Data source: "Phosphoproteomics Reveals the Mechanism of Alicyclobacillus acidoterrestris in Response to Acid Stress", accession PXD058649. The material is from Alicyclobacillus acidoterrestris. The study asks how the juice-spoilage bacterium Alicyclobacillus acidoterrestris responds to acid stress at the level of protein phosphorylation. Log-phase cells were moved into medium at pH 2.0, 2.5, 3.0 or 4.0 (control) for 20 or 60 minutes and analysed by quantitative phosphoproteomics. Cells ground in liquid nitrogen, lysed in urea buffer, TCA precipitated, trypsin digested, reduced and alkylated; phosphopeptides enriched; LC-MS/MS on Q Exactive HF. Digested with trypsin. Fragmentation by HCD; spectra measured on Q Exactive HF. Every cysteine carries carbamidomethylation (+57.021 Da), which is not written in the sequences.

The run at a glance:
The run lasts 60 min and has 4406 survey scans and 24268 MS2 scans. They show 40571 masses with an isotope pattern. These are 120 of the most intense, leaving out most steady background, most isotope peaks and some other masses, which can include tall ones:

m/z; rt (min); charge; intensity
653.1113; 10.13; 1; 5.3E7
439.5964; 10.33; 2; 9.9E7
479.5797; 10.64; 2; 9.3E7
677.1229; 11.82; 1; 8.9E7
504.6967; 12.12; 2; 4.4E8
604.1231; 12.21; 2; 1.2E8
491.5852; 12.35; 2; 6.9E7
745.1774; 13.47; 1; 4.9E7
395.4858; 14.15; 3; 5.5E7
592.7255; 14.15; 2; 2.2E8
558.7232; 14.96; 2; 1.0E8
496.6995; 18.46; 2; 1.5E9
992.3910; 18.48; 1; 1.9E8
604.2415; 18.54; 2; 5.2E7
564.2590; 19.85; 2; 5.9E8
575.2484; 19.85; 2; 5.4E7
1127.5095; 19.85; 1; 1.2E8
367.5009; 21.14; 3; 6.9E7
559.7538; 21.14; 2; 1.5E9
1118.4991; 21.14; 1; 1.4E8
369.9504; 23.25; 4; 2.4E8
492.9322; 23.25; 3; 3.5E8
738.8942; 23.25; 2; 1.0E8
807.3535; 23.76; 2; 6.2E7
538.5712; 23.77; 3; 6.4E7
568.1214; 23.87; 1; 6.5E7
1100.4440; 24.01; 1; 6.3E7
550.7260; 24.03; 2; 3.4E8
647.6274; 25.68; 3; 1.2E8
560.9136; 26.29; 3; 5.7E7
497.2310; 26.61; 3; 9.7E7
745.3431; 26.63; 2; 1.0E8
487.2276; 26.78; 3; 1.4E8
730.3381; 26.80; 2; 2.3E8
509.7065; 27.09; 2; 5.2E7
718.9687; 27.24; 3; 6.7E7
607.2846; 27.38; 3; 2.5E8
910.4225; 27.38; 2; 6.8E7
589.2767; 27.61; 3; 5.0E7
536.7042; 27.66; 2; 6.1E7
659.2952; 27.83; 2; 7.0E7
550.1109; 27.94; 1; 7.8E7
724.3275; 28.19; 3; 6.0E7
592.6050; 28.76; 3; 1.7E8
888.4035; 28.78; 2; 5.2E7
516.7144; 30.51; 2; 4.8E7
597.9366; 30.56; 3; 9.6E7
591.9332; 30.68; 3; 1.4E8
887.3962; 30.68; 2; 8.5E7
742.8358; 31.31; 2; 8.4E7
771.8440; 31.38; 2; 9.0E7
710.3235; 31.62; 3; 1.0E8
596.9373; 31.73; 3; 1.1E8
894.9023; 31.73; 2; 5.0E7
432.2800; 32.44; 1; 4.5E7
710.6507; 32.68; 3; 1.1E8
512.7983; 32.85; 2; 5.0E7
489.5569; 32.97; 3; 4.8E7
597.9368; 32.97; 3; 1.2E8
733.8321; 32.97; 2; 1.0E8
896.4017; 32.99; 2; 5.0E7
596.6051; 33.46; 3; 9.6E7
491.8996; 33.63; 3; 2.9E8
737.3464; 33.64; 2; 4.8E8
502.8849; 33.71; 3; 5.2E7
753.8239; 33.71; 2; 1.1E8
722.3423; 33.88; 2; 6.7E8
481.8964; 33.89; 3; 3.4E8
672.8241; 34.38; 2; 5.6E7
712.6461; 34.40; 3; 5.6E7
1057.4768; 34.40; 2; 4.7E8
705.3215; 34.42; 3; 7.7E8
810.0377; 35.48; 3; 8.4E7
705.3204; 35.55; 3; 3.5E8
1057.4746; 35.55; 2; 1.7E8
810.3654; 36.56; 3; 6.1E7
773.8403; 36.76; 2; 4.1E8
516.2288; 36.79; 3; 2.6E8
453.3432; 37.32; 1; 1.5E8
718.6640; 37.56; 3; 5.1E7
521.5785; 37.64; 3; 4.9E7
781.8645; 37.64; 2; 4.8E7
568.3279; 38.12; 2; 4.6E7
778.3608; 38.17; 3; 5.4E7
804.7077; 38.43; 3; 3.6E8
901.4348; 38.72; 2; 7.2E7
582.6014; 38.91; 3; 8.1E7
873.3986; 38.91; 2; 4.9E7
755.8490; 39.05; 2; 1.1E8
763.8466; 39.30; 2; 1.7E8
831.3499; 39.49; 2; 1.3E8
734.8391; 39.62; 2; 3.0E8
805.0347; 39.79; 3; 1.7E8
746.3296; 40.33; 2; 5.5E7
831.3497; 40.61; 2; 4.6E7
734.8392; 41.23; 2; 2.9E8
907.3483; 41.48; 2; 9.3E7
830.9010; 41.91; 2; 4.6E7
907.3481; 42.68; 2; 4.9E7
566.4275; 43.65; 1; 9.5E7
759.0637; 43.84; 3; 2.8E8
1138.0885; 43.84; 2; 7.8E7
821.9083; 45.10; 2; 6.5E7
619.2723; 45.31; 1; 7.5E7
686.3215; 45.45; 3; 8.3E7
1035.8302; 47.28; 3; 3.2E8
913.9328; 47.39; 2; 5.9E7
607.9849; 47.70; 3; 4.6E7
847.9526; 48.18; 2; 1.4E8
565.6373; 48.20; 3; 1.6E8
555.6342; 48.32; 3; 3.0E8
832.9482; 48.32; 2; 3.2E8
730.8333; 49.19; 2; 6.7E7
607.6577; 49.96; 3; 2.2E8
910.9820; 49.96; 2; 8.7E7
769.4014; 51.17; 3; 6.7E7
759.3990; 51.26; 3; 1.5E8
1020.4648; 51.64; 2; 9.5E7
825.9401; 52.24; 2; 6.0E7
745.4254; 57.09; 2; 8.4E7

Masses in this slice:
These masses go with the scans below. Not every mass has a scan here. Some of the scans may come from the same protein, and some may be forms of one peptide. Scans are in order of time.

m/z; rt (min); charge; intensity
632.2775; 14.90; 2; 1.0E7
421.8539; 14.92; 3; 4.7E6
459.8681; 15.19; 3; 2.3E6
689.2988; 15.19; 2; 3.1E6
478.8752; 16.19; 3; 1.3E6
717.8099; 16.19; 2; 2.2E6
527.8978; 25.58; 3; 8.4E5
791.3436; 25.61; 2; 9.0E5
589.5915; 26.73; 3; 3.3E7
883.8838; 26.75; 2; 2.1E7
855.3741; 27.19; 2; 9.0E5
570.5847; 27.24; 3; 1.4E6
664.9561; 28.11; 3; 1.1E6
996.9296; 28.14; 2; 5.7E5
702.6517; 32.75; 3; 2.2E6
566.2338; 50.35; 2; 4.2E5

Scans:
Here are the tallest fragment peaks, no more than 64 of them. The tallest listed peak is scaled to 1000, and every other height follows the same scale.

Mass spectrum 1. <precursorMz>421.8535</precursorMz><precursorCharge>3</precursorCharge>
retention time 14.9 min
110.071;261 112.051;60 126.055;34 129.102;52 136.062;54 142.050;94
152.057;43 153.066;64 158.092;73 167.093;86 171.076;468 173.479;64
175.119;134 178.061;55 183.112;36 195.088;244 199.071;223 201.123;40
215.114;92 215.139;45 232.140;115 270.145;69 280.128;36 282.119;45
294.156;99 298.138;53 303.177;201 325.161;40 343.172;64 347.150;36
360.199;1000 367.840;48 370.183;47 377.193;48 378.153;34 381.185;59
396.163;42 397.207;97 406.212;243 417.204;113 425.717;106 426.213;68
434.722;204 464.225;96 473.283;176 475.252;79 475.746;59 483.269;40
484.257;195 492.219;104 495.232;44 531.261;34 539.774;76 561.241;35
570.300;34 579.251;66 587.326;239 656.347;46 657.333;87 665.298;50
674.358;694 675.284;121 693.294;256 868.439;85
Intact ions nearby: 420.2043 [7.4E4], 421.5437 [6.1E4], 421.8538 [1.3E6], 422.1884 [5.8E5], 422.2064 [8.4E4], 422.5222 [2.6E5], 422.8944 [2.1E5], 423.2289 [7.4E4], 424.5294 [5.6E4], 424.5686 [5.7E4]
Assignment: S[+79.9663]EVGHSNIGAGR
Conf.: 0.99
Protein: 2,3-bisphosphoglycerate-independent phosphoglycerate mutase (gpmI, T0D0V9)
What each peak is: 175.12 [y1], 232.14 [y2], 303.18 [y3], 360.20 [y4], 473.28 [y5], 587.33 [y6], 674.36 [y7], 406.21 [y8^2], 868.44 [y9], 434.72 [y9^2], 484.26 [y10^2], 158.09 [y1-17], 215.11 [y2-17], 343.17 [y4-17], 570.30 [y6-17], 656.35 [y7-18], 657.33 [y7-17], 397.21 [y8-18^2], 425.72 [y9-18^2], 426.21 [y9-17^2], 475.25 [y10-18^2], 475.75 [y10-17^2], 539.77 [y11-18^2], 199.07 [b2-98], 298.14 [b3-98], 492.22 [b5-98], 579.25 [b6-98], 693.29 [b7-98], 347.15 [b7-98^2], 167.09 [internal GH-28], 195.09 [internal GH], 282.12 [internal GHS], 294.16 [internal VGH], 381.19 [internal VGHS], 396.16 [internal GHSN], 110.07 [immonium H]

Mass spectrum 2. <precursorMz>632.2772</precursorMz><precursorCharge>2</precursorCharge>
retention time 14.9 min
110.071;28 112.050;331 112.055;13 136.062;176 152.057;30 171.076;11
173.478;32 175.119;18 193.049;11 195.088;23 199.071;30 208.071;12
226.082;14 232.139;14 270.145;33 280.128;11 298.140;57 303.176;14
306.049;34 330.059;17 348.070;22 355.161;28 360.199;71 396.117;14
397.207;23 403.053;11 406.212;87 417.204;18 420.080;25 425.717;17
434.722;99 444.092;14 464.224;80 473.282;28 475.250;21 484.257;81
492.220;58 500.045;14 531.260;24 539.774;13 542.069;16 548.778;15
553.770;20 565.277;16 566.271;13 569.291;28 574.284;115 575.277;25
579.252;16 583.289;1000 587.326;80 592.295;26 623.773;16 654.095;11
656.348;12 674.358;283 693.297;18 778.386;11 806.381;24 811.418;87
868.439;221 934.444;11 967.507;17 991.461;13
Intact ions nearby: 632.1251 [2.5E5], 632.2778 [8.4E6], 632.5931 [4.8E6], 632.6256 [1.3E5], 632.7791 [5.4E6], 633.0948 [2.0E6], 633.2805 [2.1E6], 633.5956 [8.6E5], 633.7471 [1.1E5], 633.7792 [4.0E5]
The same neutral mass as scan 1, at another charge and at about the same time. Recurring here: that scan's y4, y5, y6, y7, y8^2, y9, y9^2 and y10^2.
Assignment: S[+79.9663]EVGHSNIGAGR
Conf.: 0.99
Protein: 2,3-bisphosphoglycerate-independent phosphoglycerate mutase (gpmI, T0D0V9)
What each peak is: 175.12 [y1], 232.14 [y2], 303.18 [y3], 360.20 [y4], 473.28 [y5], 587.33 [y6], 674.36 [y7], 811.42 [y8], 406.21 [y8^2], 868.44 [y9], 434.72 [y9^2], 967.51 [y10], 484.26 [y10^2], 548.78 [y11^2], 396.12 [b3], 656.35 [y7-18], 397.21 [y8-18^2], 425.72 [y9-18^2], 475.25 [y10-18^2], 539.77 [y11-18^2], 199.07 [b2-98], 298.14 [b3-98], 355.16 [b4-98], 492.22 [b5-98], 579.25 [b6-98], 693.30 [b7-98], 806.38 [b8-98], 934.44 [b10-98], 991.46 [b11-98], 583.29 [parent-98^2], 195.09 [internal GH], 110.07 [immonium H]

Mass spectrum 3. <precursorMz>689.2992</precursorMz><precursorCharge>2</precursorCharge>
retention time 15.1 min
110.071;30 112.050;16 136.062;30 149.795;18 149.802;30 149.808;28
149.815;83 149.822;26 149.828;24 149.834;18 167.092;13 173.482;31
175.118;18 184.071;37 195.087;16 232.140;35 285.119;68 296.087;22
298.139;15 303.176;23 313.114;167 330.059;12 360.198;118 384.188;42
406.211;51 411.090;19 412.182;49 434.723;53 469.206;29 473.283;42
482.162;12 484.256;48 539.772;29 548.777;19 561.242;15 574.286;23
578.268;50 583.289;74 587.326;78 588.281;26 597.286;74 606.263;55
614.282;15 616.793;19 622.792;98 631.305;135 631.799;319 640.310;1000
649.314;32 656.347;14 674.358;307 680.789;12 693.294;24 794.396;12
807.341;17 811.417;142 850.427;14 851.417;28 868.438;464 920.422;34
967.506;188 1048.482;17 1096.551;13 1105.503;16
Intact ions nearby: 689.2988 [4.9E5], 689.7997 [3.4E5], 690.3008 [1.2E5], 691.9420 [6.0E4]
Relative to scan 2, the neutral mass is about 114.04 Da heavier. The peaks in common include that scan's y7, y8, y8^2, y9, y9^2, y10, y10^2 and y11^2.
Assignment: NS[+79.9663]EVGHSNIGAGR
Conf.: 0.99
Protein: 2,3-bisphosphoglycerate-independent phosphoglycerate mutase (gpmI, T0D0V9)
What each peak is: 175.12 [y1], 232.14 [y2], 303.18 [y3], 360.20 [y4], 473.28 [y5], 587.33 [y6], 674.36 [y7], 811.42 [y8], 406.21 [y8^2], 868.44 [y9], 434.72 [y9^2], 967.51 [y10], 484.26 [y10^2], 1096.55 [y11], 548.78 [y11^2], 411.09 [b3], 656.35 [y7-18], 794.40 [y8-17], 850.43 [y9-18], 851.42 [y9-17], 539.77 [y11-18^2], 583.29 [y12-98^2], 184.07 [b2-98], 313.11 [b3-98], 412.18 [b4-98], 469.21 [b5-98], 606.26 [b6-98], 693.29 [b7-98], 807.34 [b8-98], 920.42 [b9-98], 1048.48 [b11-98], 1105.50 [b12-98], 640.31 [parent-98^2], 680.79 [parent-17^2], 167.09 [internal GH-28], 195.09 [internal GH], 110.07 [immonium H]

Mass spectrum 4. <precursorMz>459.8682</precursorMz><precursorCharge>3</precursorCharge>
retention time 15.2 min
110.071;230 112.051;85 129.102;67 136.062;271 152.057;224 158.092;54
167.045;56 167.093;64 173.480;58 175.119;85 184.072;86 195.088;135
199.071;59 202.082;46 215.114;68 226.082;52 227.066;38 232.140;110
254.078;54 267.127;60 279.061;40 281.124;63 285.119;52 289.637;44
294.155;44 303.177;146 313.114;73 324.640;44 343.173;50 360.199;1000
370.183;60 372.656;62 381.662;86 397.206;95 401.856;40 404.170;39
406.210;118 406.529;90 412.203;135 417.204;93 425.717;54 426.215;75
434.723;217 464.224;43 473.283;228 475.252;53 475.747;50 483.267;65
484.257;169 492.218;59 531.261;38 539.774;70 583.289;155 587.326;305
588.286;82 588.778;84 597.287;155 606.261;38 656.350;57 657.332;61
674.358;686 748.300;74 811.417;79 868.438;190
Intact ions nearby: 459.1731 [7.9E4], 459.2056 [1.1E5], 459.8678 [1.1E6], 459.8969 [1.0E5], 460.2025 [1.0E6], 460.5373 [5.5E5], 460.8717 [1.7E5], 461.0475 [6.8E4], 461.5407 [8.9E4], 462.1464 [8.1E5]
The same neutral mass as scan 3, at another charge and at about the same time. The peaks in common include that scan's y5, y6, y7, y8, y8^2, y9, y9^2 and y10^2.
Assignment: NS[+79.9663]EVGHSNIGAGR
Conf.: 0.99
Protein: 2,3-bisphosphoglycerate-independent phosphoglycerate mutase (gpmI, T0D0V9)
What each peak is: 175.12 [y1], 232.14 [y2], 303.18 [y3], 360.20 [y4], 473.28 [y5], 587.33 [y6], 674.36 [y7], 811.42 [y8], 406.21 [y8^2], 868.44 [y9], 434.72 [y9^2], 484.26 [y10^2], 158.09 [y1-17], 215.11 [y2-17], 343.17 [y4-17], 656.35 [y7-18], 657.33 [y7-17], 397.21 [y8-18^2], 425.72 [y9-18^2], 475.25 [y10-18^2], 475.75 [y10-17^2], 539.77 [y11-18^2], 583.29 [y12-98^2], 184.07 [b2-98], 313.11 [b3-98], 606.26 [b6-98], 404.17 [b8-98^2], 167.09 [internal GH-28], 195.09 [internal GH], 202.08 [internal SN], 294.16 [internal VGH], 110.07 [immonium H]

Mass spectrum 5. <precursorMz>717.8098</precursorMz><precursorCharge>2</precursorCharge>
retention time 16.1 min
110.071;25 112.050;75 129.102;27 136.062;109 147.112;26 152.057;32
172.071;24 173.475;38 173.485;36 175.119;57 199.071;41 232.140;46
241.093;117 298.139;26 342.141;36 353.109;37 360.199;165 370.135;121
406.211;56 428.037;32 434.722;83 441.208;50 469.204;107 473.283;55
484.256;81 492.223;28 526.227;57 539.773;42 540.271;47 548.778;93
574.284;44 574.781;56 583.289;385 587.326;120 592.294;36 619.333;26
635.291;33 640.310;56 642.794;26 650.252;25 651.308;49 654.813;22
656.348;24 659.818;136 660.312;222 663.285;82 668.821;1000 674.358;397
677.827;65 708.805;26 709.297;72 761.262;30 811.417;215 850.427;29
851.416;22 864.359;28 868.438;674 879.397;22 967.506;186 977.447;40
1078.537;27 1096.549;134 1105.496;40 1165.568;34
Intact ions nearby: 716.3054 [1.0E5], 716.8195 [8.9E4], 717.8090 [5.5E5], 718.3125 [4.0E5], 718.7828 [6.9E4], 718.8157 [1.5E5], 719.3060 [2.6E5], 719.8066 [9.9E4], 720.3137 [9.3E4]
Compared with scan 3, this peptide measures about 57.02 Da heavier. Shared peaks include that scan's y8, y8^2, y9, y9^2, y10, y10^2, y11 and y11^2.
Assignment: GNS[+79.9663]EVGHSNIGAGR
Conf.: 0.99
Protein: 2,3-bisphosphoglycerate-independent phosphoglycerate mutase (gpmI, T0D0V9)
What each peak is: 175.12 [y1], 232.14 [y2], 360.20 [y4], 473.28 [y5], 587.33 [y6], 674.36 [y7], 811.42 [y8], 406.21 [y8^2], 868.44 [y9], 434.72 [y9^2], 967.51 [y10], 484.26 [y10^2], 1096.55 [y11], 548.78 [y11^2], 172.07 [b2], 761.26 [b7], 656.35 [y7-18], 850.43 [y9-18], 851.42 [y9-17], 1078.54 [y11-18], 539.77 [y11-18^2], 1165.57 [y12-98], 583.29 [y12-98^2], 640.31 [y13-98^2], 241.09 [b3-98], 370.14 [b4-98], 469.20 [b5-98], 526.23 [b6-98], 663.29 [b7-98], 864.36 [b9-98], 977.45 [b10-98], 1105.50 [b12-98], 668.82 [parent-98^2], 708.81 [parent-18^2], 709.30 [parent-17^2], 110.07 [immonium H], 540.27 [y11-18^2 13C]

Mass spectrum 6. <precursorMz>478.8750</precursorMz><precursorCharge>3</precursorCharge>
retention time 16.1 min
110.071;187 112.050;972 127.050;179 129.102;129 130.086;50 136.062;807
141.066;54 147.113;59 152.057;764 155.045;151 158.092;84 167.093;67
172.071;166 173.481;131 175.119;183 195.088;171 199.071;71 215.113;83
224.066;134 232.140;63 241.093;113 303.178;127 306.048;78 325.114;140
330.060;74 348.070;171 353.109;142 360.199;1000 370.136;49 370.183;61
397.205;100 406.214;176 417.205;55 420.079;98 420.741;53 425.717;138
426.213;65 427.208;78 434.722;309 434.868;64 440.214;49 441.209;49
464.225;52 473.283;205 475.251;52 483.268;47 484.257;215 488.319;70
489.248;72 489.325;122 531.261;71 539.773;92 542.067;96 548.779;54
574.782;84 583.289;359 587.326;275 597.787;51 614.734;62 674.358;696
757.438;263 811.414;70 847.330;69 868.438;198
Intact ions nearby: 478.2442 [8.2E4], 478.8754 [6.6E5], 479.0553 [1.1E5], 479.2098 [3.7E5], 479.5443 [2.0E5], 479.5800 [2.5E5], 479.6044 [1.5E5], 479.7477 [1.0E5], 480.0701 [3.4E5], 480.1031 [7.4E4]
Same neutral mass as scan 5, in a different charge state and at about the same time. Recurring here: scan 5's y6, y7, y8, y8^2, y9, y9^2, y10^2 and y11^2.
Assignment: GNS[+79.9663]EVGHSNIGAGR
Conf.: 0.99
Protein: 2,3-bisphosphoglycerate-independent phosphoglycerate mutase (gpmI, T0D0V9)
What each peak is: 175.12 [y1], 232.14 [y2], 303.18 [y3], 360.20 [y4], 473.28 [y5], 587.33 [y6], 674.36 [y7], 811.41 [y8], 406.21 [y8^2], 868.44 [y9], 434.72 [y9^2], 484.26 [y10^2], 548.78 [y11^2], 172.07 [b2], 158.09 [y1-17], 215.11 [y2-17], 397.21 [y8-18^2], 425.72 [y9-18^2], 426.21 [y9-17^2], 475.25 [y10-18^2], 539.77 [y11-18^2], 583.29 [y12-98^2], 155.05 [b2-17], 241.09 [b3-98], 370.14 [b4-98], 167.09 [internal GH-28], 195.09 [internal GH], 110.07 [immonium H]

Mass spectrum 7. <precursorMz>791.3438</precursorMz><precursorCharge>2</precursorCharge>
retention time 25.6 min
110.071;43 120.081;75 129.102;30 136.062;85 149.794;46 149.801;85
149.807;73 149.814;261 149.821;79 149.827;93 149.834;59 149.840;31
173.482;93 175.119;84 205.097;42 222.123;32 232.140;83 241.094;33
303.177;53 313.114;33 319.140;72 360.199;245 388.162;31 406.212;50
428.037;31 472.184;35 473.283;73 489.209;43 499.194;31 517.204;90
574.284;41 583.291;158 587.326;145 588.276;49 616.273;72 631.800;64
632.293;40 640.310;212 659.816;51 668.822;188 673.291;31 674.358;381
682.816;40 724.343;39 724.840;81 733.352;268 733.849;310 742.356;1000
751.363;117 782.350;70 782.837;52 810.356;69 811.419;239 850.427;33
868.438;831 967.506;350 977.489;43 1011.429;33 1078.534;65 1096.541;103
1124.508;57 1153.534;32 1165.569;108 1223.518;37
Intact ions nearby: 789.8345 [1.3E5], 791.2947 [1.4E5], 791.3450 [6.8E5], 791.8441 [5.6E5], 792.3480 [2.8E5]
Relative to scan 5, the neutral mass is about 147.07 Da heavier. The peaks in common include that scan's y5, y6, y7, y8, y8^2, y9, y10 and y11. Moved by the same mass: scan 5's b2 to 319.14 (b3 here).
Assignment: FGNS[+79.9663]EVGHSNIGAGR
Conf.: 0.99
Protein: 2,3-bisphosphoglycerate-independent phosphoglycerate mutase (gpmI, T0D0V9)
What each peak is: 175.12 [y1], 232.14 [y2], 303.18 [y3], 360.20 [y4], 473.28 [y5], 587.33 [y6], 674.36 [y7], 811.42 [y8], 406.21 [y8^2], 868.44 [y9], 967.51 [y10], 1096.54 [y11], 205.10 [b2], 319.14 [b3], 850.43 [y9-18], 1078.53 [y11-18], 1165.57 [y12-98], 583.29 [y12-98^2], 640.31 [y13-98^2], 668.82 [y14-98^2], 388.16 [b4-98], 517.20 [b5-98], 616.27 [b6-98], 673.29 [b7-98], 810.36 [b8-98], 1011.43 [b10-98], 1124.51 [b11-98], 742.36 [parent-98^2], 782.84 [parent-17^2], 110.07 [immonium H], 120.08 [immonium F]

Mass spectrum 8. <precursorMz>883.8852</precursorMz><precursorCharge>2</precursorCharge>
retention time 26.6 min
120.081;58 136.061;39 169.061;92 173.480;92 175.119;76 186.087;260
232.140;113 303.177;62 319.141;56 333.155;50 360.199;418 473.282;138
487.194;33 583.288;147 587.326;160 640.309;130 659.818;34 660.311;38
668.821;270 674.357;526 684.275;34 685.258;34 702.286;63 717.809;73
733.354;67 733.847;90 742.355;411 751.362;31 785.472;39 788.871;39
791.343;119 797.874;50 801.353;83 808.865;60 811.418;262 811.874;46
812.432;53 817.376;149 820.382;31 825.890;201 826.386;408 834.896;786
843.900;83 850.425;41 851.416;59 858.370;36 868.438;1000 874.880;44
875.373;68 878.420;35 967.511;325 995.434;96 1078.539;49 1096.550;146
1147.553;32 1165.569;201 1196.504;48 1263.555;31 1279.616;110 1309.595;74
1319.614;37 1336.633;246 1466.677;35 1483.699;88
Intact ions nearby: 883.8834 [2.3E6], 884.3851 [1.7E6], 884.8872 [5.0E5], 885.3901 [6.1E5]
Relative to scan 7, the neutral mass is about 185.08 Da heavier. The peaks in common include scan 7's y4, y5, y6, y7, y8, y9, y10 and y11.
Assignment: GQFGNS[+79.9663]EVGHSNIGAGR
Conf.: 0.99
Protein: 2,3-bisphosphoglycerate-independent phosphoglycerate mutase (gpmI, T0D0V9)
What each peak is: 175.12 [y1], 232.14 [y2], 303.18 [y3], 360.20 [y4], 473.28 [y5], 587.33 [y6], 674.36 [y7], 811.42 [y8], 868.44 [y9], 967.51 [y10], 1096.55 [y11], 1263.56 [y12], 717.81 [y14^2], 791.34 [y15^2], 186.09 [b2], 333.16 [b3], 850.43 [y9-18], 851.42 [y9-17], 1078.54 [y11-18], 1165.57 [y12-98], 583.29 [y12-98^2], 1279.62 [y13-98], 640.31 [y13-98^2], 1336.63 [y14-98], 668.82 [y14-98^2], 1483.70 [y15-98], 742.36 [y15-98^2], 169.06 [b2-17], 487.19 [b5-17], 702.29 [b7-98], 801.35 [b8-98], 858.37 [b9-98], 995.43 [b10-98], 1196.50 [b12-98], 1309.60 [b13-98], 834.90 [parent-98^2], 874.88 [parent-18^2], 875.37 [parent-17^2], 319.14 [internal FGN], 120.08 [immonium F]

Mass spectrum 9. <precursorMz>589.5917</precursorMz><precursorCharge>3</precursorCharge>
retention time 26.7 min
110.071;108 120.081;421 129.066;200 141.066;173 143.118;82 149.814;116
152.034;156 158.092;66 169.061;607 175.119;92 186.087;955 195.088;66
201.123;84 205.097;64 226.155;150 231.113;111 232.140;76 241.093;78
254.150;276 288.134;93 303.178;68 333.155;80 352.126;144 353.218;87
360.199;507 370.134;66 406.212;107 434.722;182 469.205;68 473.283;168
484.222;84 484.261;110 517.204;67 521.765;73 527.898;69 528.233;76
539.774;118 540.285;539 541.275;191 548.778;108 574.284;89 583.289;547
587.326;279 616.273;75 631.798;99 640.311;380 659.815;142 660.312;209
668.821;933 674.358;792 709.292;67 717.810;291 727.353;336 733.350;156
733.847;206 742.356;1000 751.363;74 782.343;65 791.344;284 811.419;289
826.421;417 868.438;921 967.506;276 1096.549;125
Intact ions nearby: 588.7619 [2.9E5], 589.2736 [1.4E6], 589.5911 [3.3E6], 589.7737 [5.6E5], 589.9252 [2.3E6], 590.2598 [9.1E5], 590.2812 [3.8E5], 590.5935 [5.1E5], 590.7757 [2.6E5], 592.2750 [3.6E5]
Same neutral mass as scan 8, at another charge and at about the same time. Recurring here: scan 8's y6, y7, y8, y9, y10, y11, y14^2 and y15^2.
Assignment: GQFGNS[+79.9663]EVGHSNIGAGR
Conf.: 0.99
Protein: 2,3-bisphosphoglycerate-independent phosphoglycerate mutase (gpmI, T0D0V9)
What each peak is: 175.12 [y1], 232.14 [y2], 303.18 [y3], 360.20 [y4], 473.28 [y5], 587.33 [y6], 674.36 [y7], 811.42 [y8], 406.21 [y8^2], 868.44 [y9], 434.72 [y9^2], 967.51 [y10], 484.26 [y10^2], 1096.55 [y11], 548.78 [y11^2], 717.81 [y14^2], 791.34 [y15^2], 527.90 [y15^3], 186.09 [b2], 333.16 [b3], 539.77 [y11-18^2], 583.29 [y12-98^2], 640.31 [y13-98^2], 668.82 [y14-98^2], 709.29 [y14-17^2], 742.36 [y15-98^2], 782.34 [y15-18^2], 169.06 [b2-17], 158.09 [a2], 129.07 [internal GA], 195.09 [internal GH], 205.10 [internal FG], 110.07 [immonium H], 120.08 [immonium F], 528.23 [y15^3 13C]

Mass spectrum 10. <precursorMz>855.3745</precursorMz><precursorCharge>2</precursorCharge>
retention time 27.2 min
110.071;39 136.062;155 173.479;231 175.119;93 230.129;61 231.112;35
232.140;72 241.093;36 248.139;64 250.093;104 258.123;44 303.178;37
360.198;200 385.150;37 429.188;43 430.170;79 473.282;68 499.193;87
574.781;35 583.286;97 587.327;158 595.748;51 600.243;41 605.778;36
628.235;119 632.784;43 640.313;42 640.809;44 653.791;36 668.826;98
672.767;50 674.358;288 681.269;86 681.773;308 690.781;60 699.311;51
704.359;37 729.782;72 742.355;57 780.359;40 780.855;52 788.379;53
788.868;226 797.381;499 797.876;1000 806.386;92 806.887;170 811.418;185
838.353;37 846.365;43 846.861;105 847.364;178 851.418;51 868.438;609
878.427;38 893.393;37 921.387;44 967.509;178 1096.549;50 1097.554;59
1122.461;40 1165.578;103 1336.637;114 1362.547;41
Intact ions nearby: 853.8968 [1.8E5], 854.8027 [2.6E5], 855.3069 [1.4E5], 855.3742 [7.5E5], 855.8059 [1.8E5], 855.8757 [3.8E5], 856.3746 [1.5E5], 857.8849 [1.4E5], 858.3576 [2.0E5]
Against scan 9, this peptide measures about 57.02 Da lighter. Shared peaks include scan 9's y4, y5, y6, y7, y8, y9, y10 and y11.
Assignment: QFGNS[+79.9663]EVGHSNIGAGR
Conf.: 0.99
Protein: 2,3-bisphosphoglycerate-independent phosphoglycerate mutase (gpmI, T0D0V9)
What each peak is: 175.12 [y1], 232.14 [y2], 303.18 [y3], 360.20 [y4], 473.28 [y5], 587.33 [y6], 674.36 [y7], 811.42 [y8], 868.44 [y9], 967.51 [y10], 1096.55 [y11], 851.42 [y9-17], 1165.58 [y12-98], 583.29 [y12-98^2], 640.31 [y13-98^2], 1336.64 [y14-98], 668.83 [y14-98^2], 742.36 [y15-98^2], 258.12 [b2-18], 429.19 [b4-18], 430.17 [b4-17], 248.14 [a2], 806.39 [parent-98^2], 846.37 [parent-18^2], 846.86 [parent-17^2], 110.07 [immonium H], 640.81 [y13-98^2 13C], 806.89 [parent-98^2 13C], 847.36 [parent-17^2 13C], 1097.55 [y11 13C]

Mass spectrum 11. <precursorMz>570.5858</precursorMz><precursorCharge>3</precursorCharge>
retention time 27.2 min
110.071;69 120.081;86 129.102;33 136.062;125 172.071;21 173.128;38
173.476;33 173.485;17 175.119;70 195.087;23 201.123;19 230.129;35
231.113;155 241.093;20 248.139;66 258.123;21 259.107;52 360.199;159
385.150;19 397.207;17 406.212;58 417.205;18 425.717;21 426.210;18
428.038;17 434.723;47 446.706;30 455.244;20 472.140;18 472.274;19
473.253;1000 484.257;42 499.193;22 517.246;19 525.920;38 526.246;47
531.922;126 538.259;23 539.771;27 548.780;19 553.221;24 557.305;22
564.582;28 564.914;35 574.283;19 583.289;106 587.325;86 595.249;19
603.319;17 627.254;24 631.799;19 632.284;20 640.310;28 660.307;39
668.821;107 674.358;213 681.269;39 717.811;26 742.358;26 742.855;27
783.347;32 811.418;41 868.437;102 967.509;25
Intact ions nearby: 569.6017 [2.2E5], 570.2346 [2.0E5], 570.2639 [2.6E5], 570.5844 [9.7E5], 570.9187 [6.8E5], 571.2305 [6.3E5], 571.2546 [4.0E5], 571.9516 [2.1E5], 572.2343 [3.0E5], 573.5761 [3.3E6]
Same neutral mass as scan 10, in a different charge state and at about the same time. Shared peaks include scan 10's y1, y4, y6, y7, y8, y9 and y10.
Assignment: QFGNS[+79.9663]EVGHSNIGAGR
Conf.: 0.99
Protein: 2,3-bisphosphoglycerate-independent phosphoglycerate mutase (gpmI, T0D0V9)
What each peak is: 175.12 [y1], 360.20 [y4], 587.33 [y6], 674.36 [y7], 811.42 [y8], 406.21 [y8^2], 868.44 [y9], 434.72 [y9^2], 967.51 [y10], 484.26 [y10^2], 548.78 [y11^2], 717.81 [y14^2], 397.21 [y8-18^2], 425.72 [y9-18^2], 426.21 [y9-17^2], 539.77 [y11-18^2], 583.29 [y12-98^2], 640.31 [y13-98^2], 668.82 [y14-98^2], 742.36 [y15-98^2], 258.12 [b2-18], 259.11 [b2-17], 248.14 [a2], 564.58 [parent-18^3], 564.91 [parent-17^3], 172.07 [internal GN], 195.09 [internal GH], 110.07 [immonium H], 120.08 [immonium F], 742.86 [y15-98^2 13C]

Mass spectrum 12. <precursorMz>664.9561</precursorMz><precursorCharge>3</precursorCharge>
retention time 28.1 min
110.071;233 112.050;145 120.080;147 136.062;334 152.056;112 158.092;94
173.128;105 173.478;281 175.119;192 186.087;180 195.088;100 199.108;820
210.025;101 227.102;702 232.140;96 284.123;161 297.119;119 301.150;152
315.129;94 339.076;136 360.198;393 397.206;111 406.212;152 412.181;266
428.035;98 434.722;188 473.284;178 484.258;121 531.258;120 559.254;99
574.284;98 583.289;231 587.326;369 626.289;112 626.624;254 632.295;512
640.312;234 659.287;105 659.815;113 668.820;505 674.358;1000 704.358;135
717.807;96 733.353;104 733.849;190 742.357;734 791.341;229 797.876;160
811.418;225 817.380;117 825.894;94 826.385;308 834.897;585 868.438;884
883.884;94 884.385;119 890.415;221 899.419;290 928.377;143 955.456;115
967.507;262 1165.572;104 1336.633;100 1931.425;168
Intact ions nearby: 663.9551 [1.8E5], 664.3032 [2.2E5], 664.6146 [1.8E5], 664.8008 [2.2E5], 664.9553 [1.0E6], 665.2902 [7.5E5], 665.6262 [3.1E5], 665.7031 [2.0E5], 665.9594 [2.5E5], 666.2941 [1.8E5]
Compared with scan 8, this peptide measures about 226.09 Da heavier. Shared peaks include scan 8's y5, y6, y7, y8, y9, y10, y14^2 and y15^2. Shifted by that mass: that scan's b2 to 412.18 (b4 here), b3 to 559.25 (b5 here).
Assignment: PEGQFGNS[+79.9663]EVGHSNIGAGR
Conf.: 0.99
Protein: 2,3-bisphosphoglycerate-independent phosphoglycerate mutase (gpmI, T0D0V9)
What each peak is: 175.12 [y1], 232.14 [y2], 360.20 [y4], 473.28 [y5], 587.33 [y6], 674.36 [y7], 811.42 [y8], 406.21 [y8^2], 868.44 [y9], 434.72 [y9^2], 967.51 [y10], 484.26 [y10^2], 717.81 [y14^2], 791.34 [y15^2], 883.88 [y17^2], 227.10 [b2], 284.12 [b3], 412.18 [b4], 559.25 [b5], 158.09 [y1-17], 397.21 [y8-18^2], 1165.57 [y12-98], 583.29 [y12-98^2], 640.31 [y13-98^2], 1336.63 [y14-98], 668.82 [y14-98^2], 742.36 [y15-98^2], 834.90 [y17-98^2], 899.42 [y18-98^2], 928.38 [b9-98], 199.11 [a2], 531.26 [a5], 632.30 [parent-98^3], 659.29 [parent-17^3], 186.09 [internal GQ], 195.09 [internal GH], 297.12 [internal EGQ-18], 315.13 [internal EGQ], 110.07 [immonium H], 120.08 [immonium F], 884.39 [y17^2 13C]

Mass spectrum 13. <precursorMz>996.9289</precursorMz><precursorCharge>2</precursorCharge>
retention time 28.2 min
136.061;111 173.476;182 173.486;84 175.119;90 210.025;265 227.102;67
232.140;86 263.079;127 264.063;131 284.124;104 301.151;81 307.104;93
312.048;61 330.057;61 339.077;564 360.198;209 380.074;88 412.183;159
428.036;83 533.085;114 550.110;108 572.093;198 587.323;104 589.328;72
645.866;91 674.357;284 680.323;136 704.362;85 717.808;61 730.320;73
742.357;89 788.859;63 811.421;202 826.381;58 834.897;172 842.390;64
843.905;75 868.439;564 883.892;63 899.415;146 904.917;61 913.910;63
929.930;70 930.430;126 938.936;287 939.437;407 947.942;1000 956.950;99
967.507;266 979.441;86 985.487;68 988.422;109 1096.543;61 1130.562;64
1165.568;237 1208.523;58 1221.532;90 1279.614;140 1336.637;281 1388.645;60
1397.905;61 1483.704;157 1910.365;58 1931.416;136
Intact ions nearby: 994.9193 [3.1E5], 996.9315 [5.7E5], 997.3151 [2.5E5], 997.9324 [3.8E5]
Same neutral mass as scan 12, at another charge and at about the same time. Shared peaks include scan 12's y4, y6, y7, y8, y9, y10, y14^2 and y17^2.
Assignment: PEGQFGNS[+79.9663]EVGHSNIGAGR
Conf.: 0.99
Protein: 2,3-bisphosphoglycerate-independent phosphoglycerate mutase (gpmI, T0D0V9)
What each peak is: 175.12 [y1], 232.14 [y2], 360.20 [y4], 587.32 [y6], 674.36 [y7], 811.42 [y8], 868.44 [y9], 967.51 [y10], 1096.54 [y11], 717.81 [y14^2], 883.89 [y17^2], 227.10 [b2], 284.12 [b3], 412.18 [b4], 730.32 [b7], 1165.57 [y12-98], 1279.61 [y13-98], 1336.64 [y14-98], 1483.70 [y15-98], 742.36 [y15-98^2], 834.90 [y17-98^2], 899.42 [y18-98^2], 1221.53 [b12-98], 947.94 [parent-98^2], 988.42 [parent-17^2]

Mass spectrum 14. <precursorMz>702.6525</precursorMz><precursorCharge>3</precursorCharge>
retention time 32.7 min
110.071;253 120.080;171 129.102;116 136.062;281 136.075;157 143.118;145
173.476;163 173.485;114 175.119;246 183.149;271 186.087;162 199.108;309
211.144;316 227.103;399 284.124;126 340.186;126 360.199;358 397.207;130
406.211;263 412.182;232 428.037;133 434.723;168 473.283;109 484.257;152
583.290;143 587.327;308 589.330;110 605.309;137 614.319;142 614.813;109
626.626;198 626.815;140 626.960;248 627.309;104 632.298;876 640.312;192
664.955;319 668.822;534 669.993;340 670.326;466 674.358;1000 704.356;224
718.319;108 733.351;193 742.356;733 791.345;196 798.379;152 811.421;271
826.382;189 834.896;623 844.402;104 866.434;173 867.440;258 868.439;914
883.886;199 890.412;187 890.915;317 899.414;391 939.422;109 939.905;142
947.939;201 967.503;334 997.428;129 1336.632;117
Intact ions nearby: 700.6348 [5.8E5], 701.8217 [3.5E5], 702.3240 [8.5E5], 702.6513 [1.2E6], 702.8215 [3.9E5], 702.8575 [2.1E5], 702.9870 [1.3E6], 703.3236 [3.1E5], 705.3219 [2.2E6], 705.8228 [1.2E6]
Relative to scan 12, the neutral mass is about 113.09 Da heavier. The peaks in common include that scan's y8, y8^2, y9, y9^2, y10, y10^2, y15^2 and y17^2. Shifted by that mass: scan 12's b2 to 340.19 (b3 here), b3 to 397.21 (b4 here).
Assignment: LPEGQFGNS[+79.9663]EVGHSNIGAGR
Conf.: 0.99
Protein: 2,3-bisphosphoglycerate-independent phosphoglycerate mutase (gpmI, T0D0V9)
What each peak is: 175.12 [y1], 360.20 [y4], 473.28 [y5], 587.33 [y6], 674.36 [y7], 811.42 [y8], 406.21 [y8^2], 868.44 [y9], 434.72 [y9^2], 967.50 [y10], 484.26 [y10^2], 791.35 [y15^2], 883.89 [y17^2], 664.96 [y19^3], 211.14 [b2], 340.19 [b3], 397.21 [b4], 583.29 [y12-98^2], 640.31 [y13-98^2], 1336.63 [y14-98], 668.82 [y14-98^2], 742.36 [y15-98^2], 834.90 [y17-98^2], 899.41 [y18-98^2], 947.94 [y19-98^2], 183.15 [a2], 669.99 [parent-98^3], 186.09 [internal GQ], 199.11 [internal PE-28], 227.10 [internal PE], 284.12 [internal PEG], 412.18 [internal PEGQ], 110.07 [immonium H], 120.08 [immonium F], 670.33 [parent-98^3 13C]

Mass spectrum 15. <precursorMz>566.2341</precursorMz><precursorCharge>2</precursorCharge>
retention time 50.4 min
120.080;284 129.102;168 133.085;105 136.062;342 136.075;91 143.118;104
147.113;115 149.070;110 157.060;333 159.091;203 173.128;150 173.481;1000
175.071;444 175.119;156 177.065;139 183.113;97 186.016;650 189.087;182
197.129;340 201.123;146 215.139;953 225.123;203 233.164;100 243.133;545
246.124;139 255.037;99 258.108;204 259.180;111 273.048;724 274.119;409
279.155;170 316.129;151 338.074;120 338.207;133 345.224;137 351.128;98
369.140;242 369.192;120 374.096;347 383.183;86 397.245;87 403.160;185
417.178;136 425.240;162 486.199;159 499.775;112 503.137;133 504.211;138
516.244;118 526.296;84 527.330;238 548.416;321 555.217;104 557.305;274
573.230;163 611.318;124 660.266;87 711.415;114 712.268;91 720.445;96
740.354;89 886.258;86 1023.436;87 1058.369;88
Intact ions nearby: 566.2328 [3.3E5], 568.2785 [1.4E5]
Assignment: ELLSWETSS[+79.9663]
Conf.: 0.65
Other contenders: ELLSWETS[+79.9663]S (0.20)
Protein: DNA mismatch repair protein MutS (mutS, T0CJV6)
What each peak is for the first candidate: 186.02 [y1], 273.05 [y2], 374.10 [y3], 503.14 [y4], 243.13 [b2], 175.07 [y2-98], 255.04 [y2-18], 225.12 [b2-18], 338.21 [b3-18], 425.24 [b4-18], 611.32 [b5-18], 740.35 [b6-18], 215.14 [a2], 403.16 [internal SWE], 417.18 [internal WET], 504.21 [internal SWET], 516.24 [internal LSWE], 159.09 [immonium W]

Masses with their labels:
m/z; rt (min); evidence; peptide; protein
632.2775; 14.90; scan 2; S[+79.9663]EVGHSNIGAGR; gpmI
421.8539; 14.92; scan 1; S[+79.9663]EVGHSNIGAGR; gpmI
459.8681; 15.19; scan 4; NS[+79.9663]EVGHSNIGAGR; gpmI
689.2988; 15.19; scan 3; NS[+79.9663]EVGHSNIGAGR; gpmI
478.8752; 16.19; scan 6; GNS[+79.9663]EVGHSNIGAGR; gpmI
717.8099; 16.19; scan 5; GNS[+79.9663]EVGHSNIGAGR; gpmI
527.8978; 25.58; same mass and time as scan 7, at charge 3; FGNS[+79.9663]EVGHSNIGAGR; gpmI
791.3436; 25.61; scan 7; FGNS[+79.9663]EVGHSNIGAGR; gpmI
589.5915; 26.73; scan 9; GQFGNS[+79.9663]EVGHSNIGAGR; gpmI
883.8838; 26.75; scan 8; GQFGNS[+79.9663]EVGHSNIGAGR; gpmI
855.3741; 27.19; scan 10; QFGNS[+79.9663]EVGHSNIGAGR; gpmI
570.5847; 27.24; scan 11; QFGNS[+79.9663]EVGHSNIGAGR; gpmI
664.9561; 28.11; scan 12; PEGQFGNS[+79.9663]EVGHSNIGAGR; gpmI
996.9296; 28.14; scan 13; PEGQFGNS[+79.9663]EVGHSNIGAGR; gpmI
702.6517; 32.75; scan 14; LPEGQFGNS[+79.9663]EVGHSNIGAGR; gpmI
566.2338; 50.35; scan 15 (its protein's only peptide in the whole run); ELLSWETSS[+79.9663] (site uncertain); mutS (rests on one peptide)

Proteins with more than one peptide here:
- Scans 1, 2, 3, 4, 5, 6, 7, 8, 9, 10, 11, 12, 13 and 14: 8 peptides of 2,3-bisphosphoglycerate-independent phosphoglycerate mutase (gpmI, T0D0V9). These scans cover residues 66-85 of its 524 residues.